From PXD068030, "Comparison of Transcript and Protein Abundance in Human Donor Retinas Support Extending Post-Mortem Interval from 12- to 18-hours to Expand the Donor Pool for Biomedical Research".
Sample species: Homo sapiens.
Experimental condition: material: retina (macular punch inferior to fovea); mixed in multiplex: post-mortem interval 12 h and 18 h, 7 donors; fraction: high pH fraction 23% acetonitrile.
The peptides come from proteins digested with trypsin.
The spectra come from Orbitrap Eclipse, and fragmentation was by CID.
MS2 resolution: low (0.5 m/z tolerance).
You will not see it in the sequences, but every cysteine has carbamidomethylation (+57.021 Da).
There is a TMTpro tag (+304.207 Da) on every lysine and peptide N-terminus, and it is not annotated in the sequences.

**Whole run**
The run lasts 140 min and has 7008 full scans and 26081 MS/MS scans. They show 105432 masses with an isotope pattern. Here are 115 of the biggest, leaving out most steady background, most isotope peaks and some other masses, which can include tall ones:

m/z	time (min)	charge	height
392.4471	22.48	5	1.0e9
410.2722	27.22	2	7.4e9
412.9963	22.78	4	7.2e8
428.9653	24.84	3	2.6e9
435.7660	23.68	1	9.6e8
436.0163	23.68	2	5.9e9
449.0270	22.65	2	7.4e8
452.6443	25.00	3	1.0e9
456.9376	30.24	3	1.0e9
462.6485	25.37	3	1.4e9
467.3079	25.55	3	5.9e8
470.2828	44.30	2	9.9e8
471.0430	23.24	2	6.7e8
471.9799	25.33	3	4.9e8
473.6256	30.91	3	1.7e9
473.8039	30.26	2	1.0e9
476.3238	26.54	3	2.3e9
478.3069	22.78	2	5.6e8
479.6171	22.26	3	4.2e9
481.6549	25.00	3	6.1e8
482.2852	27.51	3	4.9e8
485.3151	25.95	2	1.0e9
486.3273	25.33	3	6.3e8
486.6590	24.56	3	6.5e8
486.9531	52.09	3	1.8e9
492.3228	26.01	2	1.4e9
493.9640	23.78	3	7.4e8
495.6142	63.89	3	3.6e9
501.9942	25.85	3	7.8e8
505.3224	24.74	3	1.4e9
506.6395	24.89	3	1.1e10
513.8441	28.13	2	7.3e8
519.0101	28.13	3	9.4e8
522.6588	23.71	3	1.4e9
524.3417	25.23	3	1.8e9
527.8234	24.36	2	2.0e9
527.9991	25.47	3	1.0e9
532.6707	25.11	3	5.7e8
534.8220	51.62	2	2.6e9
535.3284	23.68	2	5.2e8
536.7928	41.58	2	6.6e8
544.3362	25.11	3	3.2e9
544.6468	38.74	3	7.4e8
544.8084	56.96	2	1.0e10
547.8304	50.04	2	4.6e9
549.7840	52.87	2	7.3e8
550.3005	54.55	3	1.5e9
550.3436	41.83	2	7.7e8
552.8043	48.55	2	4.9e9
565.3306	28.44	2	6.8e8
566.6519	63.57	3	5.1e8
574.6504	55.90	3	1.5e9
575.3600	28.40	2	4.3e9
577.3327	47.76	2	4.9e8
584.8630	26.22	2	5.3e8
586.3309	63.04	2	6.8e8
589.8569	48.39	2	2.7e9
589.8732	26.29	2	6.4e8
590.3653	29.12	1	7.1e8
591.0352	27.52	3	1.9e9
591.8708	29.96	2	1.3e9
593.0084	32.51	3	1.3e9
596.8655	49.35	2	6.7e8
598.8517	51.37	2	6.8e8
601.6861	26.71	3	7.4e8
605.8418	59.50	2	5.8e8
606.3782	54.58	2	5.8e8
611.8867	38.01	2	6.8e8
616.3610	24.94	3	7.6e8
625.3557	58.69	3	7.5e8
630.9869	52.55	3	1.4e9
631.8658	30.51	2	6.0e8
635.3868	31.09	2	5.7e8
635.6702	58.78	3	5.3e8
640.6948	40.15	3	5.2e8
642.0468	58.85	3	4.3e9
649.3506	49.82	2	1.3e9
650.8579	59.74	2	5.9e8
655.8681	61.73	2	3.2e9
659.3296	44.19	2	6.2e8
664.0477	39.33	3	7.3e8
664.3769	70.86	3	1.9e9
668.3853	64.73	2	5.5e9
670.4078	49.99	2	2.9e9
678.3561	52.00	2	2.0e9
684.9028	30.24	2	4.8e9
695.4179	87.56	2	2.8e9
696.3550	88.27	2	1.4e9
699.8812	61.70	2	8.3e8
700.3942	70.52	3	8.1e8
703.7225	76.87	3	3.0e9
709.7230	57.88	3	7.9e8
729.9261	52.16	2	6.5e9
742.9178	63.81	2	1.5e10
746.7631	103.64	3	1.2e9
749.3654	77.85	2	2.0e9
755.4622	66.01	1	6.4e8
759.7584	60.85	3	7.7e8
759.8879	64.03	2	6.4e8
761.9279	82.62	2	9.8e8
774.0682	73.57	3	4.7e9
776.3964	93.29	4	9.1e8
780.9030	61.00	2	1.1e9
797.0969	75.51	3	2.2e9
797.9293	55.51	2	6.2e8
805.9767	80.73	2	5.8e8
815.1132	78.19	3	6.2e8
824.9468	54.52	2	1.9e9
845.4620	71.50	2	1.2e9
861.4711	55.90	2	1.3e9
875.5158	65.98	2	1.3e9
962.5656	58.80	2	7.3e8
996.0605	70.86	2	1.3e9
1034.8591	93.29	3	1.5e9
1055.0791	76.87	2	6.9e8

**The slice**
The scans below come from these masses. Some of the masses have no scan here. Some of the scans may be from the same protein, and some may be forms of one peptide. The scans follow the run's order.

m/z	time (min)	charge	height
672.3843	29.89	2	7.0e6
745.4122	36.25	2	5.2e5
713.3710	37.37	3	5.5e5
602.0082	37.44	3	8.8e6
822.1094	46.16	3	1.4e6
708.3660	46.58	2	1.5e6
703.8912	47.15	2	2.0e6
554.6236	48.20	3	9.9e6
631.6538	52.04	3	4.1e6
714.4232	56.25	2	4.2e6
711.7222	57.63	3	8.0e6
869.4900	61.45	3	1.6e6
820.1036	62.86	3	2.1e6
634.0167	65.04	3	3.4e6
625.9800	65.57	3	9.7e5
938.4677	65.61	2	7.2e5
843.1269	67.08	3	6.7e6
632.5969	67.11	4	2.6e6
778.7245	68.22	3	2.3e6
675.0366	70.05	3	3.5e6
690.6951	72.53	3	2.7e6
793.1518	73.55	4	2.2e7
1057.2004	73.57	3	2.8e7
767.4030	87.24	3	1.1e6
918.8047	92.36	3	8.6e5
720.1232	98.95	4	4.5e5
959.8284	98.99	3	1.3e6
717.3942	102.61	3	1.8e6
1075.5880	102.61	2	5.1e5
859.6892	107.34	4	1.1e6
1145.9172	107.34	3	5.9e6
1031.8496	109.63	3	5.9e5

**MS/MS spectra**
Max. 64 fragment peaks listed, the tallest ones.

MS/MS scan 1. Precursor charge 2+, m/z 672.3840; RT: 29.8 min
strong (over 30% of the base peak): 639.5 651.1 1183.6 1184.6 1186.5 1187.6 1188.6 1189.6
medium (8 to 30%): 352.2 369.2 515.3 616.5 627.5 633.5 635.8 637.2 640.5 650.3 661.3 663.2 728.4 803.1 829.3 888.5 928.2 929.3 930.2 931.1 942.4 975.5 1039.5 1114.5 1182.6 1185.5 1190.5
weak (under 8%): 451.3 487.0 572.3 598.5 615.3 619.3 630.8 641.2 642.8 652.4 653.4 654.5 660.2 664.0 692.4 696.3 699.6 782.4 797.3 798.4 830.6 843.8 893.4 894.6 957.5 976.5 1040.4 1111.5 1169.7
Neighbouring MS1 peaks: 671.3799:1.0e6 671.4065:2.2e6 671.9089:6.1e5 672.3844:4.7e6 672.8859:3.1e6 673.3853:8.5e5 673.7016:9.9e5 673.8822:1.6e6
Putative IDs:
- PITTGNSPPR, fairly confident, 90%
From: Replication protein A 70 kDa DNA-binding subunit (RPA1, P27694)
Interpreted peaks:
mz,ion
975.5,b7
663.2,parent-H2O 2+
829.3,y8
627.5,y6
369.2,y3
515.3,b2
616.5,b3
942.4,y9
352.2,y3-NH3
728.4,y7
888.5,b6
957.5,b7-H2O
976.5,b7 isotope
598.5,b3-H2O
1169.7,b9

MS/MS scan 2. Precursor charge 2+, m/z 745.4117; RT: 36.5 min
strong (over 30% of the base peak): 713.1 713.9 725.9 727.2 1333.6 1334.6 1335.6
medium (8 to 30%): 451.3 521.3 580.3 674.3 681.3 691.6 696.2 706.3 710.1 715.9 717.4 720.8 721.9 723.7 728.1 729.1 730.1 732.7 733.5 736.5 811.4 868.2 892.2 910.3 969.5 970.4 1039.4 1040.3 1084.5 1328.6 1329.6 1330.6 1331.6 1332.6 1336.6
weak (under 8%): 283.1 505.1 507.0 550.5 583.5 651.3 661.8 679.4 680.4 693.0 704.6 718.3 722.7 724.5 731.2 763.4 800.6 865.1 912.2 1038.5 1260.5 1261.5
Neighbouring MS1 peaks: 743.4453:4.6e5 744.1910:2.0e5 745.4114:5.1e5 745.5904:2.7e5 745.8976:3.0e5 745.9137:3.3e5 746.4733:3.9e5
Putative IDs:
- TDSACSLK, fairly confident, 90%
From: Nesprin-1 (SYNE1, Q8NF91)
Interpreted peaks:
mz,ion
736.5,parent-H2O 2+
969.5,y6
451.3,y1
521.3,b2
1039.4,b7
1040.3,b7 isotope
580.3,a3
811.4,y4
970.4,y6 isotope
1084.5,y7
679.4,b4

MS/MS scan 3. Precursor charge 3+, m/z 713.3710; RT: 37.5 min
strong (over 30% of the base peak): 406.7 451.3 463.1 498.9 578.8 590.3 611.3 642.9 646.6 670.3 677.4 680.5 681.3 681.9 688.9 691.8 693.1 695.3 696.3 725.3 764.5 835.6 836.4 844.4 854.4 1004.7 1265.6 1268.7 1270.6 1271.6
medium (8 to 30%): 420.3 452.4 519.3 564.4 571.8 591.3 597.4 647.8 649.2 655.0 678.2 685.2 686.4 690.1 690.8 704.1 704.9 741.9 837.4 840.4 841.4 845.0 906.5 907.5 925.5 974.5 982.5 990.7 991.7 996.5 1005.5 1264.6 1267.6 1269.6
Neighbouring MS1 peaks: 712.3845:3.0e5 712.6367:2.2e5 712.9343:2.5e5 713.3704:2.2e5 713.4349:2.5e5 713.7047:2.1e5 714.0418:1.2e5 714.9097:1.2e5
Putative IDs:
- HQELLACQENCK, confident, 99%
From: Nesprin-1 (SYNE1, Q8NF91)
Interpreted peaks:
mz,ion
451.3,y1
642.9,b8 2+
498.9,b6 2+
764.5,b10 2+
406.7,b4 2+
844.4,b11 2+
725.3,y3
578.8,b7 2+
611.3,y2
854.4,y4
996.5,b6
925.5,b5
982.5,y5
571.8,y6 2+
452.4,y1 isotope
655.0,y8-H2O 2+

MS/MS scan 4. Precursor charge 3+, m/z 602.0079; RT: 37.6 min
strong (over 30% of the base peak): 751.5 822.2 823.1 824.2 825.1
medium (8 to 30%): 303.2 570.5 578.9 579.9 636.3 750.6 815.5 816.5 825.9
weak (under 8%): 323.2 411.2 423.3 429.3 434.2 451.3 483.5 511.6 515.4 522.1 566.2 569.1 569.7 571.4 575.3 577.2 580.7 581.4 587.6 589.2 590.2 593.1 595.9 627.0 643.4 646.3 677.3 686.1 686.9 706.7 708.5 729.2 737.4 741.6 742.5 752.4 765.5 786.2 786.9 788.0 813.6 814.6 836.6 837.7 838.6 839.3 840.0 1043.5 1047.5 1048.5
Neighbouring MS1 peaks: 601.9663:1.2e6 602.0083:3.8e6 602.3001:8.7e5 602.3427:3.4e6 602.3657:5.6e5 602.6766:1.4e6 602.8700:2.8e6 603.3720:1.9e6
Putative IDs:
- EKYEITEQR, leaning, 75%
- anything else, doubtful, 25%
From: Large ribosomal subunit protein eL6 (RPL6, Q02878), if the peptide is right
Interpreted peaks:
mz,ion
751.5,b7 2+
303.2,y2
815.5,b8 2+
636.3,b5 2+
686.9,b6 2+
686.1,y8 2+
646.3,y5
838.6,a2
434.2,b1

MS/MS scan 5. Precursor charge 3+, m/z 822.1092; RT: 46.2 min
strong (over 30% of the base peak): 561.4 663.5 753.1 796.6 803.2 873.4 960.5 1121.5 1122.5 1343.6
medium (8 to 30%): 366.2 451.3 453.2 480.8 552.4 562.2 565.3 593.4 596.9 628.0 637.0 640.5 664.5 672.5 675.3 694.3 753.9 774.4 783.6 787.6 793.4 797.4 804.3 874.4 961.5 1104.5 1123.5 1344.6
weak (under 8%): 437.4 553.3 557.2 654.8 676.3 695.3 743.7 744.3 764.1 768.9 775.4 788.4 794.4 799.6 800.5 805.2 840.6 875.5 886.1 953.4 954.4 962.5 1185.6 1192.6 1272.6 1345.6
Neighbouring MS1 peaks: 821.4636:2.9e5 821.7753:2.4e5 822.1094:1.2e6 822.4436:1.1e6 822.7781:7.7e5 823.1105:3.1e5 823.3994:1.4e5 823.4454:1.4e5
Putative IDs:
- NAGQVVSPQSAPACVENK, confident, 99%
From: Sodium-driven chloride bicarbonate exchanger (SLC4A10, Q6U841)
Interpreted peaks:
mz,ion
1121.5,y7
663.5,b11-H2O 2+
561.4,y7 2+
960.5,b7
873.4,b6
753.1,y11 2+
1122.5,y7 isotope
796.6,y12 2+
1343.6,b11
961.5,b7 isotope
874.4,b6 isotope
1344.6,b11 isotope
694.3,y3
628.0,b10-H2O 2+
774.4,b5
565.3,y2
637.0,b10 2+
593.4,b9 2+
480.8,b7 2+
596.9,y8 2+
793.4,y4
675.3,b4
451.3,y1
640.5,y9 2+
672.5,b11 2+
1104.5,y7-NH3
787.6,y12-H2O 2+
953.4,y5
1192.6,y8
794.4,y4 isotope
1185.6,b9
886.1,b15 2+
954.4,y5 isotope
1272.6,b10

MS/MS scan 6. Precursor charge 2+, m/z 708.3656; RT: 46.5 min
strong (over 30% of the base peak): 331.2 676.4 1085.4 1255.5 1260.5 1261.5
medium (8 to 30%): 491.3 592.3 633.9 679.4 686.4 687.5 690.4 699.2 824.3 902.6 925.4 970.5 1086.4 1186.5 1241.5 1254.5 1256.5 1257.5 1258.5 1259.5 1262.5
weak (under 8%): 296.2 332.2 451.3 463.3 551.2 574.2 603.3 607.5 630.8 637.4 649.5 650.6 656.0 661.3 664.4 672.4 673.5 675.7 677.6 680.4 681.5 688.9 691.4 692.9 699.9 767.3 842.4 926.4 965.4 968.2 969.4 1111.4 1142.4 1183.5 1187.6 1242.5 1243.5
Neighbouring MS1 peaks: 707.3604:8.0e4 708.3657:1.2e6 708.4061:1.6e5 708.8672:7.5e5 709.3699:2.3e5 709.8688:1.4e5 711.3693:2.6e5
Putative IDs:
- WTSYQDGVR, confident, 99%
From: Nesprin-1 (SYNE1, Q8NF91)
Interpreted peaks:
mz,ion
1085.4,b6
331.2,y3
925.4,y8
1086.4,b6 isotope
699.2,parent-H2O 2+
491.3,b1
970.5,b5
824.3,y7
592.3,b2
1241.5,b8
679.4,b3
842.4,b4
463.3,a1
1242.5,b8 isotope
926.4,y8 isotope
1142.4,b7
661.3,b3-H2O

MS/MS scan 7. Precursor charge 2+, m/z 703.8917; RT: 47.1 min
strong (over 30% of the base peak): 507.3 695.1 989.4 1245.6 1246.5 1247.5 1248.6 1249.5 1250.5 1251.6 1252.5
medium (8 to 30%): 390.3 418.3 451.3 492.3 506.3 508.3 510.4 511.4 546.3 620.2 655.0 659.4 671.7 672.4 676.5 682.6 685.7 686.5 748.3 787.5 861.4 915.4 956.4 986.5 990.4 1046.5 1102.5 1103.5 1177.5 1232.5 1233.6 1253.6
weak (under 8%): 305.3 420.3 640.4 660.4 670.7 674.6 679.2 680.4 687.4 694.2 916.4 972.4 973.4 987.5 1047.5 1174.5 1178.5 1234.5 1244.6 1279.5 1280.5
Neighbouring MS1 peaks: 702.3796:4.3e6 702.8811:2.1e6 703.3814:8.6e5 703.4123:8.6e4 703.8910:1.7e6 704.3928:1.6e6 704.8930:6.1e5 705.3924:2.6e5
Putative IDs:
- IQLQQMGER, confident, 99%
From: Nesprin-1 (SYNE1, Q8NF91)
Interpreted peaks:
mz,ion
989.4,y8
695.1,parent-H2O 2+
418.3,b1
1232.5,b8
546.3,b2
787.5,b4
915.4,b5
659.4,b3
861.4,y7
1233.6,b8 isotope
990.4,y8 isotope
1046.5,b6
748.3,y6
492.3,y4
620.2,y5
390.3,a1
660.4,b3 isotope
916.4,b5 isotope
972.4,y8-NH3
1047.5,b6 isotope

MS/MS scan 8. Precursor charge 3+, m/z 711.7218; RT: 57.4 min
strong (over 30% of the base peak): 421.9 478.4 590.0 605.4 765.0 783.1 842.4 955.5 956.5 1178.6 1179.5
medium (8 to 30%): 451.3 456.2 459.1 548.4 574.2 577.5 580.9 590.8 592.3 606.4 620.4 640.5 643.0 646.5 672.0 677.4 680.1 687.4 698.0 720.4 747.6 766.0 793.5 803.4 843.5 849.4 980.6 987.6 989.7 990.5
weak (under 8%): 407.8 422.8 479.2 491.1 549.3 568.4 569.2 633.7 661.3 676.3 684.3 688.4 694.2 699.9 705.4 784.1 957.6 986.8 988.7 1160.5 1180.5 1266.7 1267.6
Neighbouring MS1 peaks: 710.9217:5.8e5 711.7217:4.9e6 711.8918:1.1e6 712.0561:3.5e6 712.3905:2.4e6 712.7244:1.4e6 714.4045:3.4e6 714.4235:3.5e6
Putative IDs:
- GETIHIPTMEN[Deamidated]GPK, confident, 99%
From: Branched-chain-amino-acid aminotransferase, cytosolic (BCAT1, P54687)
Interpreted peaks:
mz,ion
590.0,y8 2+
421.9,b5 2+
955.5,b6
765.0,b11 2+
1178.6,y8
605.4,y3
478.4,b6 2+
842.4,b5
956.5,b6 isotope
1179.5,y8 isotope
548.4,y2
646.5,y9 2+
793.5,b12 2+
606.4,y3 isotope
687.4,b4-H2O
574.2,b3-H2O
849.4,y5
843.5,b5 isotope
580.9,y8-H2O 2+
592.3,b3
720.4,y4
643.0,b9 2+
677.4,a4
451.3,y1
577.5,b8 2+
980.6,y6
549.3,y2 isotope
688.4,b4-H2O isotope
568.4,b8-H2O 2+
705.4,b4
1266.7,b9-H2O
1267.6,b9-H2O isotope

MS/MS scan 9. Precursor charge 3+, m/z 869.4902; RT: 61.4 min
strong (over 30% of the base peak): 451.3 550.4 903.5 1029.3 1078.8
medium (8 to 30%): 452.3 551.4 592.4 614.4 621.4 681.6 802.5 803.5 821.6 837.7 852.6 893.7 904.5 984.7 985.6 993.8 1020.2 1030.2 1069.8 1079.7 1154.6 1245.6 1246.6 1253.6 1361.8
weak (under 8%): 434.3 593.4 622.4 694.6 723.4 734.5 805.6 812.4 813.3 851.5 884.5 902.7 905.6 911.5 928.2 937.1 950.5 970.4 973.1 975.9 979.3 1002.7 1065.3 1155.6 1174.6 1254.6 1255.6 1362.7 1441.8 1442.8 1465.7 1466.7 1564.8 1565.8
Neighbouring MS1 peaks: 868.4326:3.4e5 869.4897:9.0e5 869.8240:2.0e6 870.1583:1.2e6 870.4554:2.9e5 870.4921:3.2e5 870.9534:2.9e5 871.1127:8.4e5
Putative IDs:
- ESAPLTPSSAPVSQESLAVK, confident, 99%
From: DmX-like protein 1 (DMXL1, Q9Y485)
Interpreted peaks:
mz,ion
1078.8,b19 2+
1029.3,b18 2+
451.3,y1
903.5,b6
550.4,y2
621.4,y3
984.7,b17-H2O 2+
1245.6,b10
592.4,b3
802.5,b5
904.5,b6 isotope
893.7,b15 2+
681.6,y10 2+
452.3,y1 isotope
1246.6,b10 isotope
1020.2,b18-H2O 2+
993.8,b17 2+
551.4,y2 isotope
821.6,y5
614.4,b10-H2O 2+
1069.8,b19-H2O 2+
1361.8,y10
852.6,y14 2+
803.5,b5 isotope
622.4,y3 isotope
593.4,b3 isotope
1441.8,b12
734.5,y4
937.1,b16 2+
1362.7,y10 isotope
1442.8,b12 isotope
884.5,b15-H2O 2+
1174.6,b9
950.5,y6

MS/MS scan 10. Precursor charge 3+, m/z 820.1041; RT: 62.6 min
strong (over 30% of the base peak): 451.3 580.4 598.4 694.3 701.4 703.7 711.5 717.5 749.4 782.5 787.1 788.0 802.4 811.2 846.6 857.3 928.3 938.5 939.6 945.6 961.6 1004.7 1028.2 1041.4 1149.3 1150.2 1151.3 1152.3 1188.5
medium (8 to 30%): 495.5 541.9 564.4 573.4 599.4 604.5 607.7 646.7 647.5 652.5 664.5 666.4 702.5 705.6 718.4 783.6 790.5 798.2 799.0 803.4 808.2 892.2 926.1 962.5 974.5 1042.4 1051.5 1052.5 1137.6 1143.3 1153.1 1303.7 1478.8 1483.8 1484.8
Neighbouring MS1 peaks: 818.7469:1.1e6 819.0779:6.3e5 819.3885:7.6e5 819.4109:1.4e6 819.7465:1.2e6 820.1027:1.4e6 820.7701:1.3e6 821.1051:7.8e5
Putative IDs:
- VSLLEDTTSAYQEHEK, confident, 99%
From: Nesprin-1 (SYNE1, Q8NF91)
Interpreted peaks:
mz,ion
451.3,y1
717.5,y3 or b4
1004.7,b15 2+
928.3,y13 2+
1028.2,y15 2+
846.6,b5 or y4
749.4,y10 2+
961.6,b6
580.4,y2
573.4,b8-H2O 2+
1484.8,b11
604.5,b3
652.5,b10-H2O 2+
974.5,y5
962.5,b6 isotope
1137.6,y6
798.2,b12-H2O 2+ or y11-H2O 2+

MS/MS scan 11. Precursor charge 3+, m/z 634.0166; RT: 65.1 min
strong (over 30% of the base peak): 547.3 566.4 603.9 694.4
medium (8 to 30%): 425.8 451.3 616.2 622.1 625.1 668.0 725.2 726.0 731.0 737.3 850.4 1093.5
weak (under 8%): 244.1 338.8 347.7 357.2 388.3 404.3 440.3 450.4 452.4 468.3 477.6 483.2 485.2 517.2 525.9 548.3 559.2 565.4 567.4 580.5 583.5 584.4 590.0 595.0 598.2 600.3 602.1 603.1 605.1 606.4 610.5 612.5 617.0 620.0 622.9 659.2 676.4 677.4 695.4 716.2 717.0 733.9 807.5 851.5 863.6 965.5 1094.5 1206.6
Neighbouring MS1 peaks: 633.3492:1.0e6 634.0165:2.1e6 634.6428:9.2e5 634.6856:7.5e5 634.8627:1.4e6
Putative IDs:
- ATEMIDQLQDK, confident, 99%
From: Nesprin-1 (SYNE1, Q8NF91)
Interpreted peaks:
mz,ion
603.9,b8 2+
566.4,y2
694.4,y3
547.3,b7 2+
451.3,y1
850.4,b5
425.8,b5 2+
725.2,b10 2+
737.3,b4
1093.5,b7
668.0,b9 2+
567.4,y2 isotope
452.4,y1 isotope
347.7,y3 2+
695.4,y3 isotope
676.4,y3-H2O
606.4,b3
1206.6,b8
525.9,y6 2+
965.5,b6
468.3,y5 2+
851.5,b5 isotope
807.5,y4
1094.5,b7 isotope

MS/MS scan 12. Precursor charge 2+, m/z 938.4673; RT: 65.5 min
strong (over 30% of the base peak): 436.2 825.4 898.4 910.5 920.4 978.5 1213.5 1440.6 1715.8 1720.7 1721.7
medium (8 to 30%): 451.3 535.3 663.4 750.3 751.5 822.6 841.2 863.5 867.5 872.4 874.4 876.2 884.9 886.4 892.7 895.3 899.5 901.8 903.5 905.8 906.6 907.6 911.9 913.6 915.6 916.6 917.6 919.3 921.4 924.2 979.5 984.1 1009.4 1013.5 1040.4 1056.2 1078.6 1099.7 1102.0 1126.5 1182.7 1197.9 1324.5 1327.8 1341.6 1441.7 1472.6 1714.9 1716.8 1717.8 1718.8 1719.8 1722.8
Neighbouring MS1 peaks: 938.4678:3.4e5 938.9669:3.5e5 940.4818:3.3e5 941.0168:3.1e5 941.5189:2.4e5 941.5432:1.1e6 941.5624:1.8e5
Putative IDs:
- MVQSIDFQTEMSR, confident, 99%
From: Nesprin-1 (SYNE1, Q8NF91)
Interpreted peaks:
mz,ion
898.4,y7
978.5,b6
1440.6,y12
1213.5,y10
436.2,b1
1341.6,y11
750.3,b4
899.5,y7 isotope
663.4,b3
1013.5,y8
535.3,b2
979.5,b6 isotope
1441.7,y12 isotope
863.5,b5
1126.5,y9

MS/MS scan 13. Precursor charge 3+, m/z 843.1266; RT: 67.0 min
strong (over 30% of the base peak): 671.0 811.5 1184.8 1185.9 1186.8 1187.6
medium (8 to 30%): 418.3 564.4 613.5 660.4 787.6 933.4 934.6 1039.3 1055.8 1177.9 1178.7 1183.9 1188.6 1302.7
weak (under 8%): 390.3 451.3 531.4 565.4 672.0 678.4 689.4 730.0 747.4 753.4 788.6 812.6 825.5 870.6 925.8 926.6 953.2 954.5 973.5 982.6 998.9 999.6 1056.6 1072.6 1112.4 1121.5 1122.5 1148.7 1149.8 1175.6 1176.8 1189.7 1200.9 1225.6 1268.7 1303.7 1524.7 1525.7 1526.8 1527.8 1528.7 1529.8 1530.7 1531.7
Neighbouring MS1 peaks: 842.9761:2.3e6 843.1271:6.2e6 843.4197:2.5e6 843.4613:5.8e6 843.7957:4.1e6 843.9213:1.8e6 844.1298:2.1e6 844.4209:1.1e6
Putative IDs:
- LLEQGQVDDRDEFNLK, confident, 99%
From: Nesprin-1 (SYNE1, Q8NF91)
Interpreted peaks:
mz,ion
671.0,y8 2+
613.5,y7 2+
787.6,b11 2+
1055.8,y15 2+
934.6,y13 2+
564.4,y2
418.3,b1
1039.3,b15 2+
660.4,b3
1302.7,b9
982.6,b14 2+
954.5,y5
451.3,y1
825.5,y4
730.0,b10 2+
531.4,b2
870.6,y12 2+
1303.7,b9 isotope
1072.6,b7
678.4,y3
973.5,b6
390.3,a1
1225.6,y7
565.4,y2 isotope

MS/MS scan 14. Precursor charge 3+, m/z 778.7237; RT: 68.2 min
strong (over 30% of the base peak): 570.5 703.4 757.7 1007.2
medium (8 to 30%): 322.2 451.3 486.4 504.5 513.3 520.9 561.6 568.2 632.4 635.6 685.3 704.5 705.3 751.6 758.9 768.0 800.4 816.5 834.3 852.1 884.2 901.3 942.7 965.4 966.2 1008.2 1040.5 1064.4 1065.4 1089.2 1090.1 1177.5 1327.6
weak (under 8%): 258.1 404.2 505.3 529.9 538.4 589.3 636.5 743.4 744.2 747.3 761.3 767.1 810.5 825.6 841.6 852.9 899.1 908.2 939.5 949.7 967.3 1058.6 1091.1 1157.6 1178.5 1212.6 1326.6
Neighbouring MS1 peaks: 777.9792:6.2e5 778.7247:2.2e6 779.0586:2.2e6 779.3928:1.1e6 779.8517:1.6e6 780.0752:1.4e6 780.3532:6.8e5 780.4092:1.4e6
Putative IDs:
- VLDAPGGGSVLVMEHMDM[Oxidation]R, confident, 98%
From: Ketosamine-3-kinase (FN3KRP, Q9HA64)
Interpreted peaks:
mz,ion
1007.2,b17 2+
703.4,b4
570.5,b10-H2O 2+
632.4,b3
852.1,y16 2+
966.2,y18 2+
965.4,y7
816.5,y15 2+
1064.4,y8
704.5,b4 isotope
520.9,b9-H2O 2+
884.2,b15 2+
486.4,b8 2+
322.2,y2
834.3,y6
1040.5,b9-H2O
800.4,b5
1177.5,y9
705.3,y5
685.3,b12 2+
768.0,y14 2+
568.2,y4
1065.4,y8 isotope
758.9,y14-H2O 2+
1157.6,b10
1058.6,b9
589.3,y9 2+
529.9,b9 2+
1178.5,y9 isotope
949.7,b16 2+
404.2,b1

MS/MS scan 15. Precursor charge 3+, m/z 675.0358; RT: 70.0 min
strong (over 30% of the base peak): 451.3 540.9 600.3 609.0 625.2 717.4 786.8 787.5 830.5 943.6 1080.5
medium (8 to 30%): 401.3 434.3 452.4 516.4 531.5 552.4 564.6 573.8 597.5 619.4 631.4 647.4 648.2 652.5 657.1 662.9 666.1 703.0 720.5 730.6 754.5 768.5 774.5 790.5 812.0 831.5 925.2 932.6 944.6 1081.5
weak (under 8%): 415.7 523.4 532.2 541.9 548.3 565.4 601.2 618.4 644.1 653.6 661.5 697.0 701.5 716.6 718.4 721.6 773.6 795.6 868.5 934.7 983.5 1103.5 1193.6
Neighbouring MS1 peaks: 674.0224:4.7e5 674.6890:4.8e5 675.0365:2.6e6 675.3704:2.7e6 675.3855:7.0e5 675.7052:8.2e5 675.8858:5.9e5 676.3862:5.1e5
Putative IDs:
- EPWLLPSQHN[Deamidated]DIIR, confident, 99%
From: Neutral alpha-glucosidase AB (GANAB, Q14697)
Interpreted peaks:
mz,ion
540.9,y9 2+
943.6,b5
1080.5,y9
830.5,b4
717.4,b3
944.6,b5 isotope
631.4,y5
597.5,y10 2+
1081.5,y9 isotope
564.6,b7 2+
812.0,b11 2+
619.4,b8-H2O 2+
754.5,b10 2+
768.5,y6
434.3,b1
516.4,y4
925.2,b13 2+
831.5,b4 isotope
401.3,y3
697.0,b9 2+
718.4,b3 isotope
795.6,y13 2+
983.5,y8
868.5,b12 2+
1193.6,y10

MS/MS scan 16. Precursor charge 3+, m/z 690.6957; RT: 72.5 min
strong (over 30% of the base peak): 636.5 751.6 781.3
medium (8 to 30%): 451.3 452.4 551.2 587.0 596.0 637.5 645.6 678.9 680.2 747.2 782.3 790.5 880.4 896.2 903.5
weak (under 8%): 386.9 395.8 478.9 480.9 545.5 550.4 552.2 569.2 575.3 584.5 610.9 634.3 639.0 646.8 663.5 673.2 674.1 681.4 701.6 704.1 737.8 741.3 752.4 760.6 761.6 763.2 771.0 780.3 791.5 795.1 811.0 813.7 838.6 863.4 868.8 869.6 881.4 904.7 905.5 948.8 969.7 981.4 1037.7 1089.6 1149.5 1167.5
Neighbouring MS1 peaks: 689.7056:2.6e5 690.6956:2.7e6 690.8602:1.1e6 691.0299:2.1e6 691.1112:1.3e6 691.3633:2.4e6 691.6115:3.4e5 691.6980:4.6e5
Putative IDs:
- LLTSAIGETVTECESR, fairly confident, 90%
From: Nesprin-1 (SYNE1, Q8NF91)
Interpreted peaks:
mz,ion
636.5,b10-H2O 2+
751.6,b12-H2O 2+
781.3,y6
596.0,b9 2+
551.2,y4
645.6,b10 2+
587.0,b9-H2O 2+
680.2,y5
782.3,y6 isotope
452.4,b6 2+
790.5,b5
903.5,b6
896.2,b14-H2O 2+
880.4,y7
552.2,y4 isotope
904.7,b6 isotope
1089.6,b8
881.4,y7 isotope
981.4,y8
1167.5,y10
791.5,b5 isotope
681.4,y5 isotope

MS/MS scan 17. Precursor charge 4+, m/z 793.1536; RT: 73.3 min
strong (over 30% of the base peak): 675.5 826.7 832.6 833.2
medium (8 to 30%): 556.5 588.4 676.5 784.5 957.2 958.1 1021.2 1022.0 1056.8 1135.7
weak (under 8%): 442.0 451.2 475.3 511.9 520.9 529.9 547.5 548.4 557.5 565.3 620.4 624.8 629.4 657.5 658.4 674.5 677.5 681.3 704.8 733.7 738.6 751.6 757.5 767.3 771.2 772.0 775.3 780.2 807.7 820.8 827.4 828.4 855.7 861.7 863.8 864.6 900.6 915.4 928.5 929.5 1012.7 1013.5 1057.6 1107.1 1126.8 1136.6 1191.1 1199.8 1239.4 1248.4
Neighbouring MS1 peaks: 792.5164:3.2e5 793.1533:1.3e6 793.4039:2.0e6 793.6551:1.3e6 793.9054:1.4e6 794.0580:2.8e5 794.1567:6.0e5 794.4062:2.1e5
Putative IDs:
- VALSPQGTAQGELFLDDGHTFNYQTR, confident, 99%
From: Neutral alpha-glucosidase AB (GANAB, Q14697)
Interpreted peaks:
mz,ion
832.6,y22 3+
675.5,b4
826.7,y22-H2O 3+
1021.2,y17 2+
957.2,y16 2+
1135.7,y20 2+
676.5,b4 isotope
1056.8,y18 2+
588.4,b3
1107.1,y19 2+
900.6,b6
928.5,y15 2+
1199.8,y21 2+
475.3,b2

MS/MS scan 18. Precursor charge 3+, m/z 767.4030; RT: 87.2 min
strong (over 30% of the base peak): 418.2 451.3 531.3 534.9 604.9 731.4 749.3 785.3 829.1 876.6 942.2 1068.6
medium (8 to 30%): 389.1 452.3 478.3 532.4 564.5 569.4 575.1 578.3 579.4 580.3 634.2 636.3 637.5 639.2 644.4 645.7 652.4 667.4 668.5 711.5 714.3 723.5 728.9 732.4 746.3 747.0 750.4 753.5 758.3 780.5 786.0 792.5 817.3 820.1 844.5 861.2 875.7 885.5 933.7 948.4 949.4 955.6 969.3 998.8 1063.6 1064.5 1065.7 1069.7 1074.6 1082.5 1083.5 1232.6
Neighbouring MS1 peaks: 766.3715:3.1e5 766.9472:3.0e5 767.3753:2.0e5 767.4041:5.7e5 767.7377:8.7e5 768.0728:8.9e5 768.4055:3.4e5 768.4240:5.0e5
Putative IDs:
- DTLSAYISADDISILNER, confident, 99%
From: Nesprin-1 (SYNE1, Q8NF91)
Interpreted peaks:
mz,ion
876.6,b14-H2O 2+
942.2,b15 2+
731.4,y6
531.3,y4
785.3,b12 2+
418.2,y3
534.9,b7 2+
829.1,b13 2+
604.9,b9-H2O 2+
1068.6,b7
955.6,b6
820.1,b13-H2O 2+
644.4,y5
1063.6,b17 2+
792.5,b5
1074.6,y9
1232.6,y11
844.5,y7
728.9,b11 2+
885.5,b14 2+
1069.7,b7 isotope
532.4,y4 isotope
732.4,y6 isotope

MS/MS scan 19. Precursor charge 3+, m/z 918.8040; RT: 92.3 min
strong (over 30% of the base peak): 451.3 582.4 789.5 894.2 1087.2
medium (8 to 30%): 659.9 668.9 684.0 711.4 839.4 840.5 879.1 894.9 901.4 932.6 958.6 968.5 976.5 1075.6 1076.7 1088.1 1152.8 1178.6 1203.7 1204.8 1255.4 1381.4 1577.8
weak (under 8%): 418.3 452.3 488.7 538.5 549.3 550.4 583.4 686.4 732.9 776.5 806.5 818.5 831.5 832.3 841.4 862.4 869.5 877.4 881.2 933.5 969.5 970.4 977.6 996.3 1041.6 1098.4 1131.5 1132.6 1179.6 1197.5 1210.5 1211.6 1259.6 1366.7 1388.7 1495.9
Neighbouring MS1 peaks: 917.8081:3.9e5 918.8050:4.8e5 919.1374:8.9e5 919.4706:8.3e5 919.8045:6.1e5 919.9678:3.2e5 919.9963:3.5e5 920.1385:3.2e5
Putative IDs:
- IMQEAVVQYEQYEQEMK, confident, 99%
From: Nesprin-1 (SYNE1, Q8NF91)
Interpreted peaks:
mz,ion
1087.2,b15 2+
894.2,b12 2+
451.3,y1
582.4,y2
1075.6,b7
976.5,b6
711.4,y3
1203.7,b8
684.0,b9 2+
839.4,y4
968.5,y5
1204.8,b8 isotope
1076.7,b7 isotope
1152.8,b16 2+
958.6,b13 2+ or b6-H2O
977.6,b6 isotope
877.4,b5
1131.5,y6
969.5,y5 isotope
831.5,y10-H2O 2+
583.4,y2 isotope
1366.7,b9
549.3,b2
1388.7,y8
776.5,y9 2+
1495.9,b10
452.3,y1 isotope
418.3,b1
1259.6,y7
806.5,b4
1132.6,y6 isotope

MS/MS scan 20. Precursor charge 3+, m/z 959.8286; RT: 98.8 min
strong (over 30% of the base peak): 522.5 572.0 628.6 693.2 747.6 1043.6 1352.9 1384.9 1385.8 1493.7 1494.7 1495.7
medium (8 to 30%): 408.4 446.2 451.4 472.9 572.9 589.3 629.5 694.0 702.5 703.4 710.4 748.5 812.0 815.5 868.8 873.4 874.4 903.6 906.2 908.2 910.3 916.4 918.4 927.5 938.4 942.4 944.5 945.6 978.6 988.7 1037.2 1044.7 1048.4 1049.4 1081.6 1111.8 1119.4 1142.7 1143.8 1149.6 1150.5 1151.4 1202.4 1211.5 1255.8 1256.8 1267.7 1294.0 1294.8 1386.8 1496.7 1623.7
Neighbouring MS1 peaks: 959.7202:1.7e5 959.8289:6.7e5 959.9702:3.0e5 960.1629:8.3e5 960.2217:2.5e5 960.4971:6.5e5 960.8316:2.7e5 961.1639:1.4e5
Putative IDs:
- AGVGLLEVVLEPDMSCGEEAATAVR, fairly confident, 90%
From: Glutamyl-tRNA(Gln) amidotransferase subunit B, mitochondrial (GATB, O75879)
Interpreted peaks:
mz,ion
572.0,b9 2+
747.6,y14 2+
628.6,b10 2+
1384.9,b11
693.2,b11 2+
522.5,b8 2+
1493.7,y14
1043.6,b8
702.5,b5
1142.7,b9
1044.7,b8 isotope
1150.5,y11
1255.8,b10
812.0,y15 2+
1151.4,y11 isotope
446.2,y4
903.6,y9
918.4,y17 2+
908.2,b15 2+
815.5,b6
944.5,b7
703.4,b5 isotope
589.3,b4

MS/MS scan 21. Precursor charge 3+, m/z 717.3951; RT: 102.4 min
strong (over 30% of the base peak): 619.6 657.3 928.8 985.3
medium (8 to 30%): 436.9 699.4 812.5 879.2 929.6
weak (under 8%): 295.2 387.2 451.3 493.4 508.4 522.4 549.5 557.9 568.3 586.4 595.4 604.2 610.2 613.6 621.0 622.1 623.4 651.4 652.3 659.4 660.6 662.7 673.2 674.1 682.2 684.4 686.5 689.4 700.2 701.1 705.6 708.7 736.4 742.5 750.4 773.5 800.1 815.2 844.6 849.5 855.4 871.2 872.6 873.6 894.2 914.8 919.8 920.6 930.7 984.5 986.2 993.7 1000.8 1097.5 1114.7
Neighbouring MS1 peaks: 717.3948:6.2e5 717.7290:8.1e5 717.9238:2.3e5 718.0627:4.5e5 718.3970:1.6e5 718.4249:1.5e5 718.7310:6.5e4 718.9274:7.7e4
Putative IDs:
- LLQNVLEQEQEQVLY, fairly confident, 90%
From: Nesprin-1 (SYNE1, Q8NF91)
Interpreted peaks:
mz,ion
928.8,b13 2+
985.3,b14 2+
436.9,b5 2+
879.2,b12 2+
686.5,b9 2+
815.2,b11 2+
651.4,y5
557.9,b7 2+
295.2,y2
872.6,b5
659.4,b3
773.5,b4
522.4,y4
1114.7,b7
652.3,y5 isotope
873.6,b5 isotope

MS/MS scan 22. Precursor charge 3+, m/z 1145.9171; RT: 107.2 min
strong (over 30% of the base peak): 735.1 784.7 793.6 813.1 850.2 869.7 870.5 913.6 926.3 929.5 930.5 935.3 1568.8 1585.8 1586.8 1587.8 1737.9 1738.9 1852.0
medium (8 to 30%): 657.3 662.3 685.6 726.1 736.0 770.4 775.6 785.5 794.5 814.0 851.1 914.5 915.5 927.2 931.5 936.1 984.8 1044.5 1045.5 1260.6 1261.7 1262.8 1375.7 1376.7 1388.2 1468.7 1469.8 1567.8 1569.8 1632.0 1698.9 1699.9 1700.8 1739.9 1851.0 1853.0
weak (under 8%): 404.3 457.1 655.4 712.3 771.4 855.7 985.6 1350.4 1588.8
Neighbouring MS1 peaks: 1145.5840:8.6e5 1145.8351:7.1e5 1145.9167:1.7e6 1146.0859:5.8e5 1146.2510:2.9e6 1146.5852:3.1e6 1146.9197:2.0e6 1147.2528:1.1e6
Putative IDs:
- VSFFQPDDEVVGILPLDSEDPGLCEVVR, fairly confident, 90%
From: Quinone oxidoreductase-like protein 1 (CRYZL1, O95825)
Interpreted peaks:
mz,ion
869.7,b13 2+
813.1,b12 2+
926.3,b14 2+
1585.8,y14
793.6,y14 2+
913.6,b5
850.2,y15 2+
784.7,b11 2+ or y14-H2O 2+
929.5,y8
1738.9,b13 isotope
735.1,b10 2+
935.3,y17 2+
1737.9,b13
930.5,y8 isotope
1044.5,y9
914.5,b5 isotope
1851.0,b14 or y17-H2O
1567.8,b11
685.6,b9 2+
1698.9,y15
1045.5,y9 isotope
984.8,y18 2+
1468.7,b10
1375.7,y12
1469.8,b10 isotope
662.3,y5
775.6,y6 or b11-H2O 2+
1376.7,y12 isotope
1260.6,y11
457.1,b5 2+
404.3,b1

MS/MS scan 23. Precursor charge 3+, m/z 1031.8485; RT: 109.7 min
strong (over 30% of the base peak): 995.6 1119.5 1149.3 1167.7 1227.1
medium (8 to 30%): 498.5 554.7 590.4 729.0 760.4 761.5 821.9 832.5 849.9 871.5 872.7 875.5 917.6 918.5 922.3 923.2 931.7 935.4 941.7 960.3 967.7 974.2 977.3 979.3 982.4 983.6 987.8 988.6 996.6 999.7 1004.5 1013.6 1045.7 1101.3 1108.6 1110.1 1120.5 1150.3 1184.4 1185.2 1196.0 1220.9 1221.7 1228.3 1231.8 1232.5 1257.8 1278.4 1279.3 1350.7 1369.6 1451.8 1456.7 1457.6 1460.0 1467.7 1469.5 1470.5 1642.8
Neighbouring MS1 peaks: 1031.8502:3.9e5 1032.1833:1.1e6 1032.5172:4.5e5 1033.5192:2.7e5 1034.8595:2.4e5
Putative IDs:
- GVELEYILETWSHLDEDQQELSR, confident, 99%
From: Nesprin-1 (SYNE1, Q8NF91)
Interpreted peaks:
mz,ion
1167.7,b17 2+
995.6,b6
1119.5,y9
1232.5,y10
760.4,y6
1004.5,y8
1456.7,y12
832.5,b5
872.7,y14 2+
875.5,y7
1108.6,b7
1196.0,y19 2+
931.7,b13 2+
1369.6,y11
1110.1,b16 2+
729.0,y12 2+
1350.7,b9
1231.8,b18 2+
996.6,b6 isotope
1642.8,y13
1045.7,b15 2+
1120.5,y9 isotope
590.4,b3
1457.6,y12 isotope
821.9,y13 2+
1451.8,b10
761.5,y6 isotope

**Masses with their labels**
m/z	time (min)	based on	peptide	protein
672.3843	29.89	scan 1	PITTGNSPPR	RPA1
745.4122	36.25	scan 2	TDSACSLK	SYNE1
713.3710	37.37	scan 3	HQELLACQENCK	SYNE1
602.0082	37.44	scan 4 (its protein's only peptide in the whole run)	EKYEITEQR (uncertain)	RPL6, if the peptide is right (rests on one peptide)
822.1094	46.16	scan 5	NAGQVVSPQSAPACVENK	SLC4A10
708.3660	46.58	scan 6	WTSYQDGVR	SYNE1
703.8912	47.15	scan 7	IQLQQMGER	SYNE1
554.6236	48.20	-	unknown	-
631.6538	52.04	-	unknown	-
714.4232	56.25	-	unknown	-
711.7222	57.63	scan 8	GETIHIPTMEN[Deamidated]GPK	BCAT1
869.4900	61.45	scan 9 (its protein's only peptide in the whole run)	ESAPLTPSSAPVSQESLAVK	DMXL1 (rests on one peptide)
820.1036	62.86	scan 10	VSLLEDTTSAYQEHEK	SYNE1
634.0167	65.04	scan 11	ATEMIDQLQDK	SYNE1
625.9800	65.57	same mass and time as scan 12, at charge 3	MVQSIDFQTEMSR	SYNE1
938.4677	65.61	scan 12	MVQSIDFQTEMSR	SYNE1
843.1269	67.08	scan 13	LLEQGQVDDRDEFNLK	SYNE1
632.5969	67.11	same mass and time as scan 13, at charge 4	LLEQGQVDDRDEFNLK	SYNE1
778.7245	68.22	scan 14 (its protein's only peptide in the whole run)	VLDAPGGGSVLVMEHMDM[Oxidation]R	FN3KRP (rests on one peptide)
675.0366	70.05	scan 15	EPWLLPSQHN[Deamidated]DIIR	GANAB
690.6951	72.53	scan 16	LLTSAIGETVTECESR	SYNE1
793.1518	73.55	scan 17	VALSPQGTAQGELFLDDGHTFNYQTR	GANAB
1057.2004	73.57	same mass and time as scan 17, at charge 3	VALSPQGTAQGELFLDDGHTFNYQTR	GANAB
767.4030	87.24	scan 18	DTLSAYISADDISILNER	SYNE1
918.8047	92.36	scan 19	IMQEAVVQYEQYEQEMK	SYNE1
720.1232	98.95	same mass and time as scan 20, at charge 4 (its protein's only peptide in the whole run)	AGVGLLEVVLEPDMSCGEEAATAVR	GATB (rests on one peptide)
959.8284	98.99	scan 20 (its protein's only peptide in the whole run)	AGVGLLEVVLEPDMSCGEEAATAVR	GATB (rests on one peptide)
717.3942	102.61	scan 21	LLQNVLEQEQEQVLY	SYNE1
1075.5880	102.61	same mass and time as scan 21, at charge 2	LLQNVLEQEQEQVLY	SYNE1
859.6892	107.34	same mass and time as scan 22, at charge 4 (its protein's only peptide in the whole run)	VSFFQPDDEVVGILPLDSEDPGLCEVVR	CRYZL1 (rests on one peptide)
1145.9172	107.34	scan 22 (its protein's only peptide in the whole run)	VSFFQPDDEVVGILPLDSEDPGLCEVVR	CRYZL1 (rests on one peptide)
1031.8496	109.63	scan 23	GVELEYILETWSHLDEDQQELSR	SYNE1

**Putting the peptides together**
- Scans 2, 3, 6, 7, 10, 11, 12, 13, 16, 18, 19, 21 and 23: 13 peptides of Nesprin-1 (SYNE1, Q8NF91). These scans cover residues 855-866, 3391-3399, 4770-4785, 4867-4895, 5223-5233, 5732-5748, 6312-6326, 6681-6703, 7521-7536, 7736-7753, 7834-7842 and 8072-8079 of its 8797 residues.
- Scans 15 and 17: 2 peptides of Neutral alpha-glucosidase AB (GANAB, Q14697). These scans cover residues 685-698 and 832-857 of its 944 residues.